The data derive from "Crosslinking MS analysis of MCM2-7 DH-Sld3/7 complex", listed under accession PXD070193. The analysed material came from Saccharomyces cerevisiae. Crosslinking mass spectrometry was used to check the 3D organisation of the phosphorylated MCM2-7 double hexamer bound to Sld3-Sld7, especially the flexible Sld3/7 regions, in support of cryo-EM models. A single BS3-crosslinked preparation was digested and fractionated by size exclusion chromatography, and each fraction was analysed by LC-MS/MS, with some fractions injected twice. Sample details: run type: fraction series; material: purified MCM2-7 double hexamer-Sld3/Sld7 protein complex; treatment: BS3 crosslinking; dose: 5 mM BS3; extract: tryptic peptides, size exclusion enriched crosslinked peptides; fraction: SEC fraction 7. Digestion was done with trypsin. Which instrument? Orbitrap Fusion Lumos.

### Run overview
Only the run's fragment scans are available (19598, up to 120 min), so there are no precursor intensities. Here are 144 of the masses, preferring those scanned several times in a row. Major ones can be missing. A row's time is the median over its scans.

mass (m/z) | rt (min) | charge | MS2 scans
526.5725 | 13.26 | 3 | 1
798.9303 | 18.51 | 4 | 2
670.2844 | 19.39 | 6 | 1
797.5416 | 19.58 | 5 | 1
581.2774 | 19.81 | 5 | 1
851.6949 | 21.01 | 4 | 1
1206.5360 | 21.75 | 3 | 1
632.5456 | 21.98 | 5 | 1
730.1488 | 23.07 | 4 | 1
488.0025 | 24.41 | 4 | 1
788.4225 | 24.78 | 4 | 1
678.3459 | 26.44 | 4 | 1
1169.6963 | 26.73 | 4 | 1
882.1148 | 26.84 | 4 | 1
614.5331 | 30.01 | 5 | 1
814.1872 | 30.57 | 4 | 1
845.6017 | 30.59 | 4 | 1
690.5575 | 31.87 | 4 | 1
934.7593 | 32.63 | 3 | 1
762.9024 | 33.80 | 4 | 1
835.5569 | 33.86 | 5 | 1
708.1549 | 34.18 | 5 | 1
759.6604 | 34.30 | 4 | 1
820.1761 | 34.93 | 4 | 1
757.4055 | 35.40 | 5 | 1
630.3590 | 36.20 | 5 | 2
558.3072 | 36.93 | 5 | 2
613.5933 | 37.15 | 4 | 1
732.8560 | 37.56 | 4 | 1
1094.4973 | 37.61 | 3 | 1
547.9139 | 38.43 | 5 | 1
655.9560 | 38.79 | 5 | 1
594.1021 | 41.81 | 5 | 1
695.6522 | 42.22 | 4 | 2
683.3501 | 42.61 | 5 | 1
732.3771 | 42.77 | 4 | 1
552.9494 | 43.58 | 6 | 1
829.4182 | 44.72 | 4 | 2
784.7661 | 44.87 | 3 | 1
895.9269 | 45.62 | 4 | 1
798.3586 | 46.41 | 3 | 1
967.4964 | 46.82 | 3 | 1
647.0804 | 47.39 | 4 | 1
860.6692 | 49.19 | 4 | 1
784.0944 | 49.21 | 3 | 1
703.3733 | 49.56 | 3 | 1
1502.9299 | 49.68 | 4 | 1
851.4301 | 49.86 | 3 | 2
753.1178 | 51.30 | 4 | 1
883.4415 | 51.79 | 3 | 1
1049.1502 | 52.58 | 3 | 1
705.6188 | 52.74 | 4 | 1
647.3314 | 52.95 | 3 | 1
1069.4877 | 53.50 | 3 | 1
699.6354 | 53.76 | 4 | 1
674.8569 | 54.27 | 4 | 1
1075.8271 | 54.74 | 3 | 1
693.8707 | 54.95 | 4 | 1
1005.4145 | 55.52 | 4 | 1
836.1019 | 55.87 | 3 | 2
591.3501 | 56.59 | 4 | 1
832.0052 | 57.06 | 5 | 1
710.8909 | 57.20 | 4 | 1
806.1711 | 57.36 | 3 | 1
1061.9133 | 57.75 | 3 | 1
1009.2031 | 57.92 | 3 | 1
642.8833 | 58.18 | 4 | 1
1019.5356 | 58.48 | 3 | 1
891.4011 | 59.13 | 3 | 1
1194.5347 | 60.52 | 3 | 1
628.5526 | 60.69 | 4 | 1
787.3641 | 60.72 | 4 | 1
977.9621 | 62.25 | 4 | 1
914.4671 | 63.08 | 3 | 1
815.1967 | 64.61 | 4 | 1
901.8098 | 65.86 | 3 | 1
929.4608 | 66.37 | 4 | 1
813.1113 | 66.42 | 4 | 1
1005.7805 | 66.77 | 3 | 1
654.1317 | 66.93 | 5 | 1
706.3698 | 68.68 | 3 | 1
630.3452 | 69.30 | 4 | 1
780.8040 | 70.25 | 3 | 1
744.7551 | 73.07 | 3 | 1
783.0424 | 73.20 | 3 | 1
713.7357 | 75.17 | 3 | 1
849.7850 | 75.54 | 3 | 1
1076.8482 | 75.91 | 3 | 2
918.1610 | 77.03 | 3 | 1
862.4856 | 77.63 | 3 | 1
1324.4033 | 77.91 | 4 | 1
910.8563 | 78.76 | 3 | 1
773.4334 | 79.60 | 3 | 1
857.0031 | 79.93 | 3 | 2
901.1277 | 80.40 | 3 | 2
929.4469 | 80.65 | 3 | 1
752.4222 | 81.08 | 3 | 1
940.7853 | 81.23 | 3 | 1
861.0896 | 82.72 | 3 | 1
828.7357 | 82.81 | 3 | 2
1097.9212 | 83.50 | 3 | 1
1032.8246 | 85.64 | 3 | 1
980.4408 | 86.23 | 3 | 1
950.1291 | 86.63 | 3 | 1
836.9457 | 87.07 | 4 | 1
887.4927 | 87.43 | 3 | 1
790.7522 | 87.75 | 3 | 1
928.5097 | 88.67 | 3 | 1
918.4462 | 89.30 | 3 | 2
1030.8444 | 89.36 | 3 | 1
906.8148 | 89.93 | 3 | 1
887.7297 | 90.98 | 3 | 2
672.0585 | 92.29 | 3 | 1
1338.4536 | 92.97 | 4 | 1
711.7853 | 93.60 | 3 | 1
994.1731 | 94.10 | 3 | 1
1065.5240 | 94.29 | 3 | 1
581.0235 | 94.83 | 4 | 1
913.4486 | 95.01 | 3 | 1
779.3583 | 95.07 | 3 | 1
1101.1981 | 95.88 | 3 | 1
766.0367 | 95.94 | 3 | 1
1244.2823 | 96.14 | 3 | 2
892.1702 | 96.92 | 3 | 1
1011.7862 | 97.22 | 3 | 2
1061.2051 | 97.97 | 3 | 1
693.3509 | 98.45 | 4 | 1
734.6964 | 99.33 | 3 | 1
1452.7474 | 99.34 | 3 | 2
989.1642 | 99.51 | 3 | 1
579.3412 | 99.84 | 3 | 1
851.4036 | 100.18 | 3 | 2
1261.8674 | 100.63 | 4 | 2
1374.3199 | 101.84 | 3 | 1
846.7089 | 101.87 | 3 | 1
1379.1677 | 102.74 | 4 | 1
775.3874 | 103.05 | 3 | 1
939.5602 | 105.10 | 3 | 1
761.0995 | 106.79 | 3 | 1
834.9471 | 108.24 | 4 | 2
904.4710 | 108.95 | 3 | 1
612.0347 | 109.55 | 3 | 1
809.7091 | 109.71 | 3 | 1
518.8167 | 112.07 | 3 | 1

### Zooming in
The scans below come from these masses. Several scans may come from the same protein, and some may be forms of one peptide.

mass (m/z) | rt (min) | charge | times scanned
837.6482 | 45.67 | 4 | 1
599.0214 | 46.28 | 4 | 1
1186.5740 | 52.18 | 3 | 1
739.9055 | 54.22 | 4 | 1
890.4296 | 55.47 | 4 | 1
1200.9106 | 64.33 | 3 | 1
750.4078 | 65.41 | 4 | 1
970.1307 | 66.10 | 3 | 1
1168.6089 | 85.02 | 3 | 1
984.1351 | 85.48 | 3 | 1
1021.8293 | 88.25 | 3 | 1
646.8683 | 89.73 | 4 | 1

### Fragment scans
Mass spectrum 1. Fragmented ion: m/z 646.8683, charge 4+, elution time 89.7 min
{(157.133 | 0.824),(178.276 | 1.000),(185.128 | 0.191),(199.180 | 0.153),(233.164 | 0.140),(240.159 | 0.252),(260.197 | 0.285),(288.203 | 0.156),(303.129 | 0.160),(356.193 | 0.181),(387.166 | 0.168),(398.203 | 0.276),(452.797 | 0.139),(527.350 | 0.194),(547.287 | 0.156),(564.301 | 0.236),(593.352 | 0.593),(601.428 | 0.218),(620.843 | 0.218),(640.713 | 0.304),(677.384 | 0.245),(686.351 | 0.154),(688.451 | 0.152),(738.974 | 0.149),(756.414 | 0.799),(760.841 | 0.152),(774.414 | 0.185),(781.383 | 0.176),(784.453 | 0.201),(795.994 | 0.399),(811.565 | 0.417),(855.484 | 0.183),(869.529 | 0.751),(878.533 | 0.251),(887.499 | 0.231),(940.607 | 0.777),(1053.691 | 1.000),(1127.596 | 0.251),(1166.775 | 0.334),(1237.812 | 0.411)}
Fragment matches: 593.35 y5, 756.41 y6 +Y, 855.48 y7 +V, 1127.60 y10 +GNT, 564.30 y10^2+, 620.84 y11^2+ +L, 677.38 y12^2+ +I, 784.45 y14^2+ +TL, 303.13 int SNT
Match: NSNTLIGFK(+42.01)TLILGNTVYPLHAR, probability 85%; alternatively (+42.01)-NSNTLIGFKTLILGNTVYPLHAR, probability 5%
These differ only in where the modification sits.
Protein: DNA replication licensing factor MCM3 (MCM3, P24279)

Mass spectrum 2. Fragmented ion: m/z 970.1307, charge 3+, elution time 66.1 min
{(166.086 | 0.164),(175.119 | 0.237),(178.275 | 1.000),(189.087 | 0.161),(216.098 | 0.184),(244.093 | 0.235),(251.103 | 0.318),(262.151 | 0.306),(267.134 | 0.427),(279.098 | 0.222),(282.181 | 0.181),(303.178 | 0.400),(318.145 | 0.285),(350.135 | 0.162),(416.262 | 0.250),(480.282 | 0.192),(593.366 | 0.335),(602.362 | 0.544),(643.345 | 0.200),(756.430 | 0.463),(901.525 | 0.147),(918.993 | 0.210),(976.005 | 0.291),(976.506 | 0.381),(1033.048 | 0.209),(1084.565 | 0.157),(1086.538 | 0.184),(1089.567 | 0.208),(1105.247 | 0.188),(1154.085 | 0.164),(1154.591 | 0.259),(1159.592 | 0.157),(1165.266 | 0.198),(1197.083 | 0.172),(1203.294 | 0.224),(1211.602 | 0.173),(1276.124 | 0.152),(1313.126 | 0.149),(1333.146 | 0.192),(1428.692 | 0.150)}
Fragment matches: 166.09 y1 +F, 267.13 y2 +T, 480.28 b5, 593.37 b6 +I, 756.43 b7 +Y, 1428.69 b13, 1086.54 b20^2+, 1313.13 b24-17^2+, 282.18 int PAI, 350.14 int EYG, 643.35 int PTPAIY
Match: IPTPAIYPTEDTEGNKLTTEYGYSTF, probability 90%
Protein: DNA replication licensing factor MCM3 (MCM3, P24279)

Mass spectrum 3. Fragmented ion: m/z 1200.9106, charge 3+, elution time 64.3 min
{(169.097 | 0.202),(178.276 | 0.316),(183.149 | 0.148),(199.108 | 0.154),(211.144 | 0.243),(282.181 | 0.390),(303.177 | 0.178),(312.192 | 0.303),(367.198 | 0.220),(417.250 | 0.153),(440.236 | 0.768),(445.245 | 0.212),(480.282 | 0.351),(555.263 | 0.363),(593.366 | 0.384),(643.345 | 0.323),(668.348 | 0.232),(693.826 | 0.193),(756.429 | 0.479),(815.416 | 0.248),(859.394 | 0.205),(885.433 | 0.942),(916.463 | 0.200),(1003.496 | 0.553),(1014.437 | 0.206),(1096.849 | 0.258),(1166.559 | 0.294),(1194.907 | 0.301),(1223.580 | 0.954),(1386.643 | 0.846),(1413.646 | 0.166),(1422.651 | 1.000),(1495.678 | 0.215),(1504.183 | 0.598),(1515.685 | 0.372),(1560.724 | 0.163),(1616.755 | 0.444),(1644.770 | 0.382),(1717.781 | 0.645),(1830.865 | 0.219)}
Fragment matches: 303.18 y2 +QR, 440.24 y3 +H, 555.26 y4 +D, 668.35 y5 +I, 815.42 y6 +F, 916.46 y7 +T, 1003.50 y8 +S, 1166.56 y9 +Y, 1223.58 y10 +G, 1386.64 y11 +Y, 693.83 y11^2+, 1515.69 y12 +E, 1717.78 y14 +TT, 859.39 y14^2+, 1830.87 y15 +L, 1422.65 y24^2+, 1504.18 y25^2+ +Y, 1560.72 y26^2+ +I, 1644.77 y28^2+ +PA, 1096.85 y28^3+, 211.14 b2 +IP, 312.19 b3 +T, 480.28 b5 +PA, 593.37 b6 +I, 756.43 b7 +Y, 885.43 b16^2+, 1413.65 y24-18^2+, 1495.68 y25-17^2+, 183.15 a2, 1194.91 precursor-17^3+, 169.10 int PA, 199.11 int PT, 282.18 int PAI, 367.20 int PTPA, 445.25 int PAIY, 643.35 int PTPAIY
Match: IPTPAIYPTEDTEGNK(+42.01)LTTEYGYSTFIDHQR via the M+1 peak, probability 99%
Protein: DNA replication licensing factor MCM3 (MCM3, P24279)

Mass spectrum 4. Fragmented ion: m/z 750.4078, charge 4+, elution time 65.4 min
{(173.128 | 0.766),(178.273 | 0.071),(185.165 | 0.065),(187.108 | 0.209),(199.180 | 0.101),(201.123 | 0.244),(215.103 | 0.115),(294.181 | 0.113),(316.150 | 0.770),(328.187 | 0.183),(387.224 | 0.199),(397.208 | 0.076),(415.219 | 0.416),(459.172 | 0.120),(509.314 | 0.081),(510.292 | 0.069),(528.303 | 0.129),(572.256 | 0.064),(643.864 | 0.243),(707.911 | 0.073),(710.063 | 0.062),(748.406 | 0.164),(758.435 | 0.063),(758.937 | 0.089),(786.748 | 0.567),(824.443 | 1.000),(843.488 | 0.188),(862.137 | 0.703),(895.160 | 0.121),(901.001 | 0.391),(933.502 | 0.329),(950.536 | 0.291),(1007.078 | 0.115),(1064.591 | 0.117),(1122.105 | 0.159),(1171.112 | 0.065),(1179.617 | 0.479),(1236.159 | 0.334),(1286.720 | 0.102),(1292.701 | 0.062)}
Fragment matches: 294.18 y2 +FK, 509.31 y9^2+, 1286.72 y12 +PGD, 643.86 y12^2+, 707.91 y13^2+ +K, 758.44 y14^2+ +T, 843.49 y15^2+ +K(+42.01), 901.00 y16^2+ +D, 950.54 y17^2+ +V, 1007.08 y18^2+ +L, 1064.59 y19^2+ +D, 710.06 y19^3+, 1122.11 y20^2+ +D, 748.41 y20^3+, 1179.62 y21^2+ +D, 786.75 y21^3+, 1236.16 y22^2+ +L, 824.44 y22^3+, 1292.70 y23^2+ +I, 862.14 y23^3+, 895.16 y24^3+ +V, 933.50 y25^3+ +D, 201.12 b2 +SI, 316.15 b3 +D, 415.22 b4 +V, 528.30 b5 +I, 1171.11 y21-17^2+, 397.21 b4-18, 510.29 b5-18, 173.13 a2, 387.22 a4, 187.11 int DV-28, 215.10 int DV, 328.19 int IDV, 459.17 int LDDD, 758.94 y14^2+ 13C
Match: SIDVILDDDLVDK(+42.01)TKPGDRVNVVGVFK, probability 90%
Protein: DNA replication licensing factor MCM3 (MCM3, P24279)

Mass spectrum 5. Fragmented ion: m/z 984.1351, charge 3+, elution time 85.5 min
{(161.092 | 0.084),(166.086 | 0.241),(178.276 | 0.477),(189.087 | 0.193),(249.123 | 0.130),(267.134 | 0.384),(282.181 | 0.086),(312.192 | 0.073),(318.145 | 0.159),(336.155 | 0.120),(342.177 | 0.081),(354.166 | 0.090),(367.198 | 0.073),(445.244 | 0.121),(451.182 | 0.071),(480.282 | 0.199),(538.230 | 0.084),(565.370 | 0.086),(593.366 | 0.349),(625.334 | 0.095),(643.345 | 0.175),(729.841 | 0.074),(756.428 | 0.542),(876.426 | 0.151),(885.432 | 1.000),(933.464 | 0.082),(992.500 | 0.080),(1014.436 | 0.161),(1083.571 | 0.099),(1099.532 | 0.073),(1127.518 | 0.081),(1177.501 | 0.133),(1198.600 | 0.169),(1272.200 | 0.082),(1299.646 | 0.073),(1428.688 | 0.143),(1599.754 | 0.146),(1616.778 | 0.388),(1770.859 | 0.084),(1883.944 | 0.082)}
Compared with scan 2, this peptide measures about 42.01 Da heavier. The peaks in common include that scan's b5, b6, b7, b13, y1 and y2.
Fragment matches: 166.09 y1 +F, 267.13 y2 +T, 354.17 y3 +S, 312.19 b3 +IPT, 480.28 b5 +PA, 593.37 b6 +I, 756.43 b7 +Y, 1083.57 b10 +PTE, 1198.60 b11 +D, 1299.65 b12 +T, 1428.69 b13 +E, 1599.75 b15 +GN, 885.43 b16^2+ +K(+42.01), 992.50 b18^2+ +LT, 249.12 y2-18, 336.16 y3-18, 876.43 b16-18^2+, 933.46 b17-17^2+, 565.37 a6, 161.09 int ST-28, 189.09 int ST, 282.18 int PAI, 342.18 int GNK(+42.01), 367.20 int PTPA, 445.24 int PAIY, 451.18 int TEYG, 643.35 int PTPAIY
Match: IPTPAIYPTEDTEGNK(+42.01)LTTEYGYSTF, probability 99%
Protein: DNA replication licensing factor MCM3 (MCM3, P24279)

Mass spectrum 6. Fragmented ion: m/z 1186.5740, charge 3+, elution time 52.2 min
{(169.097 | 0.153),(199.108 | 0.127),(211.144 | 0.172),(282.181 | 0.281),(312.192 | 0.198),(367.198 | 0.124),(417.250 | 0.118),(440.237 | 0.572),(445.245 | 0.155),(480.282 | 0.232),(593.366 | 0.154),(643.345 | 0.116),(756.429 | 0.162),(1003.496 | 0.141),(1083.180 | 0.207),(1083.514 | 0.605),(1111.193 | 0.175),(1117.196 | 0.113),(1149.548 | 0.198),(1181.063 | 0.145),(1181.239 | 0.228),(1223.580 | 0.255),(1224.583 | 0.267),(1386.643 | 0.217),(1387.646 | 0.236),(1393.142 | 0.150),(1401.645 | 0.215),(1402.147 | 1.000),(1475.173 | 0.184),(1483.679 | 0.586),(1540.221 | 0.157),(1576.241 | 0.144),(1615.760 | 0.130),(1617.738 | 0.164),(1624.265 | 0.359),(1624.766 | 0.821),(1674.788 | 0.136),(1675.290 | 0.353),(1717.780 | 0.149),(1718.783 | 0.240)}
Compared with scan 2, the neutral mass is about 649.33 Da heavier. Recurring here: that scan's b5, b6 and b7.
Fragment matches: 440.24 y3 +HQR, 1003.50 y8, 1223.58 y10 +GY, 1386.64 y11 +Y, 1717.78 y14 +TTE, 1401.65 y24^2+, 211.14 b2 +IP, 312.19 b3 +T, 480.28 b5 +PA, 593.37 b6 +I, 756.43 b7 +Y, 1393.14 y24-17^2+, 282.18 int PAI, 367.20 int PTPA, 445.25 int PAIY, 643.35 int PTPAIY, 1224.58 y10 13C, 1387.65 y11 13C, 1718.78 y14 13C
Match: IPTPAIYPTEDTEGNKLTTEYGYSTFIDHQR, probability 90%
Protein: DNA replication licensing factor MCM3 (MCM3, P24279)

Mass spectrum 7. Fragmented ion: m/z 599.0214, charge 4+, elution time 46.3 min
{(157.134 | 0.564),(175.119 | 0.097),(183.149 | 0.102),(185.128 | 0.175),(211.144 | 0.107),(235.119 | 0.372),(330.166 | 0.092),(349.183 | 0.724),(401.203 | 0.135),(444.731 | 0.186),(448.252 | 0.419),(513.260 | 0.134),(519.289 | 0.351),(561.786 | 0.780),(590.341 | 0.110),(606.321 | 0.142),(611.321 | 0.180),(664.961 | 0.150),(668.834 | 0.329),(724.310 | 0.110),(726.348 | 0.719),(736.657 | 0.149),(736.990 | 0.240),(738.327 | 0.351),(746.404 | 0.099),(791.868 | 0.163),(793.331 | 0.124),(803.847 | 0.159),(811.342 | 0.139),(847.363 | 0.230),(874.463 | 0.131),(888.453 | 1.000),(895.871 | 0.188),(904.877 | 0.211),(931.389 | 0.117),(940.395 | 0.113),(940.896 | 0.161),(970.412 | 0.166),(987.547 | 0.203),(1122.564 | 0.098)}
Fragment matches: 175.12 y1 +R, 349.18 y3 +SS, 448.25 y4 +V, 519.29 y5 +A, 606.32 y6 +S, 888.45 y9 +PNA, 444.73 y9^2+, 513.26 y10^2+ +H, 1122.56 y11 +P, 561.79 y11^2+, 611.32 y12^2+ +V, 668.83 y13^2+ +D, 726.35 y14^2+ +D, 791.87 y15^2+ +M, 904.88 y17^2+ +D(+23.96)S, 940.40 y18^2+ +A, 664.96 y19^3+ +L, 736.99 y21^3+ +TD, 185.13 b2 +AL, 401.20 b4 +TD, 724.31 b7 +LAD(+23.96), 811.34 b8 +S, 895.87 y17-18^2+, 931.39 y18-18^2+, 793.33 b8-18, 157.13 a2, 235.12 int PH, 330.17 int LTD, 940.90 y18^2+ 13C
Match: ALTDLADSMDDVPHPNASAVSSR + an aluminium ion in place of three protons (+23.958 Da) (site open), probability 90%
Protein: DNA replication licensing factor MCM3 (MCM3, P24279)

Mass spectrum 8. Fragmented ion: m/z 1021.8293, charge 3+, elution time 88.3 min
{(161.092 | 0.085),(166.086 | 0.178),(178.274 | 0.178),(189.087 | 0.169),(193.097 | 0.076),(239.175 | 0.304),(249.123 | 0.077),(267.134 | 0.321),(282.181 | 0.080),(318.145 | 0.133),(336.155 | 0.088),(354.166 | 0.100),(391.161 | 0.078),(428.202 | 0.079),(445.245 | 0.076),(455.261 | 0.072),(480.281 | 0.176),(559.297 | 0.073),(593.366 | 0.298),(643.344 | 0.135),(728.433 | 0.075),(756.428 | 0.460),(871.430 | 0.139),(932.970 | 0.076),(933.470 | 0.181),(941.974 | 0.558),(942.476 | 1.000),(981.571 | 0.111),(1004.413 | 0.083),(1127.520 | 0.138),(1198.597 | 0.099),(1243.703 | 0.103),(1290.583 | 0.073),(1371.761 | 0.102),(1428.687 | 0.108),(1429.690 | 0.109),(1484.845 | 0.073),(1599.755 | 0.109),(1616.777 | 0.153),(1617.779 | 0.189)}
Against scan 5, this peptide measures about 113.08 Da heavier. Shared peaks include scan 5's b5, b6, b7, b11, b13 and b15. Moved by the same mass, divided by the ion's charge: that scan's b16^2+ to 941.97 (b17^2+ here).
Fragment matches: 480.28 b5, 593.37 b6 +I, 756.43 b7 +Y, 1198.60 b11, 1428.69 b13 +TE, 1599.76 b15 +GN, 941.97 b17^2+ +K(+42.01)L, 1617.78 y14-18, 932.97 b17-18^2+, 728.43 a7, 282.18 int PAI, 318.15 int STF-18, 336.16 int STF, 445.25 int PAIY, 455.26 int GNK(+42.01)L, 643.34 int PTPAIY, 942.48 b17^2+ 13C, 1429.69 b13 13C
Match: IPTPAIYPTEDTEGNK(+42.01)LTTEYGYSTFI, probability 90%
Protein: DNA replication licensing factor MCM3 (MCM3, P24279)

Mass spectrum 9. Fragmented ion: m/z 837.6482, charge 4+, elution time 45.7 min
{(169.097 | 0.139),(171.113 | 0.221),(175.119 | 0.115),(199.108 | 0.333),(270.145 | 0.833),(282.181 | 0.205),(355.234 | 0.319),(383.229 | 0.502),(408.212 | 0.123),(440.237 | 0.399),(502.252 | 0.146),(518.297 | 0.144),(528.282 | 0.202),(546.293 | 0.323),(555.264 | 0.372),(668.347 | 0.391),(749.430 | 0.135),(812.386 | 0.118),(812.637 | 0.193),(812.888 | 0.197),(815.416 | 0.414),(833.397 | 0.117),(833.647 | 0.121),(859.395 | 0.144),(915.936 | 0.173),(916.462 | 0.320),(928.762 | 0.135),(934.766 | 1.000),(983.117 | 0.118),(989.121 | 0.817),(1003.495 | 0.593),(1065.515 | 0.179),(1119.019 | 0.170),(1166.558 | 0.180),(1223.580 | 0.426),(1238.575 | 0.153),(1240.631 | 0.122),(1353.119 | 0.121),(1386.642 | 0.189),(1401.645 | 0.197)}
Relative to scan 6, the neutral mass is about 210.14 Da lighter. The peaks in common include that scan's y3, y8, y10, y11 and y24^2+. Shifted by that mass: scan 6's b5 to 270.15 (b3 here), b6 to 383.23 (b4 here), b7 to 546.29 (b5 here).
Fragment matches: 175.12 y1 +R, 440.24 y3 +HQ, 555.26 y4 +D, 668.35 y5 +I, 815.42 y6 +F, 408.21 y6^2+, 916.46 y7 +T, 1003.50 y8 +S, 502.25 y8^2+, 1166.56 y9 +Y, 1223.58 y10 +G, 1386.64 y11 +Y, 859.40 y14^2+ +TTE, 915.94 y15^2+ +L, 1065.52 y18^2+ +GNK, 1353.12 y23^2+, 1401.65 y24^2+ +P, 934.77 y24^3+, 989.12 y25^3+ +Y, 812.39 y28^4+ +PAI, 199.11 b2 +TP, 270.15 b3 +A, 383.23 b4 +I, 546.29 b5 +Y, 528.28 b5-18, 171.11 a2, 355.23 a4, 518.30 a5, 833.40 precursor-17^4+, 169.10 int PA, 282.18 int PAI, 812.64 y28^4+ 13C, 812.89 y28^4+ 13C2, 833.65 precursor-17^4+ 13C
Match: TPAIYPTEDTEGNKLTTEYGYSTFIDHQR, probability 99%
Protein: DNA replication licensing factor MCM3 (MCM3, P24279)

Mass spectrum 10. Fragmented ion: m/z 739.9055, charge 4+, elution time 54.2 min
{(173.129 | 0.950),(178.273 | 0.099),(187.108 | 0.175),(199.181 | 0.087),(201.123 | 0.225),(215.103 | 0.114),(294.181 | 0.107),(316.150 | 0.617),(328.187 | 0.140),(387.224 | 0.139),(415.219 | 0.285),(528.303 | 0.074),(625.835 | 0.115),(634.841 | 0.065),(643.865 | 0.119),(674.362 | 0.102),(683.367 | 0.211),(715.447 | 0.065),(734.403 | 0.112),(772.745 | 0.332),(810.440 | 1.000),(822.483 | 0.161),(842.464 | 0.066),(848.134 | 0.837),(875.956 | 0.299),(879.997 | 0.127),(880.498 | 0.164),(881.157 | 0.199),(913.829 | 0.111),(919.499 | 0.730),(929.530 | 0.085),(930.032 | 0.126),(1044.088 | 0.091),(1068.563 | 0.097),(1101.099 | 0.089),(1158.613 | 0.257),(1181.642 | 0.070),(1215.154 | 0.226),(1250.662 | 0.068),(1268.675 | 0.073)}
Against scan 4, the neutral mass is about 42.01 Da lighter. Shared peaks include scan 4's b2, b3, b4, b5, y2 and y12^2+. Shifted by that mass, divided by the ion's charge: scan 4's y15^2+ to 822.48, y16^2+ to 880.00, y17^2+ to 929.53, y20^2+ to 1101.10, y20^3+ to 734.40.
Fragment matches: 294.18 y2 +FK, 643.87 y12^2+, 822.48 y15^2+ +KTK, 880.00 y16^2+ +D, 929.53 y17^2+ +V, 1101.10 y20^2+ +DDL, 734.40 y20^3+, 1158.61 y21^2+ +D, 772.75 y21^3+, 1215.15 y22^2+ +L, 810.44 y22^3+, 848.13 y23^3+ +I, 881.16 y24^3+ +V, 919.50 y25^3+ +D, 201.12 b2 +SI, 316.15 b3 +D, 415.22 b4 +V, 528.30 b5 +I, 875.96 b16-17^2+, 173.13 a2, 387.22 a4, 187.11 int DV-28, 215.10 int DV, 328.19 int IDV, 880.50 y16^2+ 13C, 930.03 y17^2+ 13C
Match: SIDVILDDDLVDKTKPGDRVNVVGVFK, probability 90%
Protein: DNA replication licensing factor MCM3 (MCM3, P24279)

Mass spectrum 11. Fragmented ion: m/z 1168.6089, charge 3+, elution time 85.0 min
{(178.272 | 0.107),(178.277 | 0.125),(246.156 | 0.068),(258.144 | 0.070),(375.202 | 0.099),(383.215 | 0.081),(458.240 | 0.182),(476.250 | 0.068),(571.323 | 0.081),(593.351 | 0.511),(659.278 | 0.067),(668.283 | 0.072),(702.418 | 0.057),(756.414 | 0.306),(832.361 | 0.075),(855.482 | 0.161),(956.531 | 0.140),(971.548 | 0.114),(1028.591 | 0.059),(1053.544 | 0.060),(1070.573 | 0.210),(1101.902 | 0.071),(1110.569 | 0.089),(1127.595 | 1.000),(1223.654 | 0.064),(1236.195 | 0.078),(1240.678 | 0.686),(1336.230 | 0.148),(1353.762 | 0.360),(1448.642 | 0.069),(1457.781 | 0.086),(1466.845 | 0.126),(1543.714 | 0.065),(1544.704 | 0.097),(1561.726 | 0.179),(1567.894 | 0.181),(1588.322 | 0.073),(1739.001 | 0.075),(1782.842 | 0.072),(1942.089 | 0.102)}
Fragment matches: 246.16 y2 +AR, 383.22 y3 +H, 593.35 y5 +PL, 756.41 y6 +Y, 855.48 y7 +V, 956.53 y8 +T, 1070.57 y9 +N, 1127.60 y10 +G, 1240.68 y11 +L, 1353.76 y12 +I, 1466.85 y13 +L, 1567.89 y14 +T, 1942.09 y17 +GFK(+42.01), 971.55 y17^2+, 1336.23 y24^2+, 258.14 b3 +SLG, 832.36 b9, 1448.64 b15, 1561.73 b16 +I, 1053.54 y9-17, 1110.57 y10-17, 1223.65 y11-17, 1543.71 b16-18, 1544.70 b16-17, 375.20 int GFK(+42.01), 476.25 int GFK(+42.01)T
Match: SLGAGGM(+15.99)NQSNSNTLIGFK(+42.01)TLILGNTVYPLHAR via the M+1 peak, probability 99%
Protein: DNA replication licensing factor MCM3 (MCM3, P24279)

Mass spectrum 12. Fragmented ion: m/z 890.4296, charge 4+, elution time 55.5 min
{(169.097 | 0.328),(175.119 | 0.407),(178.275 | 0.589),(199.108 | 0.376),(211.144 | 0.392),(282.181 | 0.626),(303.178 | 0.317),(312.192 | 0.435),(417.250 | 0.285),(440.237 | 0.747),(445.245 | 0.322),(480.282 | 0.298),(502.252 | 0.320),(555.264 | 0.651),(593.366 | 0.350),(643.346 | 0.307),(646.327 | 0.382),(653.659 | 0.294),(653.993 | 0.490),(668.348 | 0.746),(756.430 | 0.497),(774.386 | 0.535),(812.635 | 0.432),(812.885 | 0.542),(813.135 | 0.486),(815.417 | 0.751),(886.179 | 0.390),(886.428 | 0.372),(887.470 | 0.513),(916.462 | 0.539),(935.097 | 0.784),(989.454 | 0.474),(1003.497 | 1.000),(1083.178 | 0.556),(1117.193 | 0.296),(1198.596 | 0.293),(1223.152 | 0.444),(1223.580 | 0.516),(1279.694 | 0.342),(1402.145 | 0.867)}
Relative to scan 6, this peptide measures about 0.99 Da heavier. Recurring here: scan 6's b2, b3, b5, b6, b7, y3, y8 and y10. Shifted by that mass, divided by the ion's charge: scan 6's y24^2+ to 1402.15.
Fragment matches: 175.12 y1 +R, 303.18 y2 +Q, 440.24 y3 +H, 555.26 y4 +D, 668.35 y5 +I, 815.42 y6 +F, 916.46 y7 +T, 1003.50 y8 +S, 502.25 y8^2+, 1223.58 y10 +GY, 653.66 y16^3+, 1402.15 y24^2+, 935.10 y24^3+, 989.45 y25^3+ +Y, 1083.18 y28^3+ +PAI, 812.64 y28^4+, 211.14 b2 +IP, 312.19 b3 +T, 480.28 b5 +PA, 593.37 b6 +I, 756.43 b7 +Y, 1198.60 b11, 886.18 precursor-17^4+, 169.10 int PA, 199.11 int PT, 282.18 int PAI, 445.25 int PAIY, 643.35 int PTPAIY, 653.99 y16^3+ 13C, 812.89 y28^4+ 13C, 813.14 y28^4+ 13C2, 886.43 precursor-17^4+ 13C
Match: IPTPAIYPTEDTEGN(+0.98)KLTTEYGYSTFIDHQR, probability 75%; alternatively IPTPAIYPTEDTEGNKLTTEYGYSTFIDHQR via the M+1 peak, probability 5%
Either deamidation, or the instrument picked a heavier isotope.
Protein: DNA replication licensing factor MCM3 (MCM3, P24279), if the peptide is right

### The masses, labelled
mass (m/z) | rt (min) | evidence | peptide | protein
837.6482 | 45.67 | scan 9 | TPAIYPTEDTEGNKLTTEYGYSTFIDHQR | MCM3
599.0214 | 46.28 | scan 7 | ALTDLADSMDDVPHPNASAVSSR with an aluminium ion in place of three protons (+23.958 Da) (unlocalised) | MCM3
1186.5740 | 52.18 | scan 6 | IPTPAIYPTEDTEGNKLTTEYGYSTFIDHQR | MCM3
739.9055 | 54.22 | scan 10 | SIDVILDDDLVDKTKPGDRVNVVGVFK | MCM3
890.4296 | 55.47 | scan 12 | IPTPAIYPTEDTEGN(+0.98)KLTTEYGYSTFIDHQR (uncertain) | MCM3, if the peptide is right
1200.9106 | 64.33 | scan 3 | IPTPAIYPTEDTEGNK(+42.01)LTTEYGYSTFIDHQR via the M+1 peak | MCM3
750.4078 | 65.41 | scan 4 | SIDVILDDDLVDK(+42.01)TKPGDRVNVVGVFK | MCM3
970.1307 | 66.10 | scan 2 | IPTPAIYPTEDTEGNKLTTEYGYSTF | MCM3
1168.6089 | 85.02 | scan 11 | SLGAGGM(+15.99)NQSNSNTLIGFK(+42.01)TLILGNTVYPLHAR via the M+1 peak | MCM3
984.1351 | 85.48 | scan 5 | IPTPAIYPTEDTEGNK(+42.01)LTTEYGYSTF | MCM3
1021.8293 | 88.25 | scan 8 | IPTPAIYPTEDTEGNK(+42.01)LTTEYGYSTFI | MCM3
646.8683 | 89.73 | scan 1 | NSNTLIGFK(+42.01)TLILGNTVYPLHAR (site uncertain) | MCM3

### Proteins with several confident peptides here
- Scans 1, 2, 3, 4, 5, 6, 7, 8, 9, 10 and 11: 8 peptides of DNA replication licensing factor MCM3 (MCM3, P24279). These scans cover residues 128-150, 225-255 and 273-332 of its 971 residues. Scan 12 may belong here too.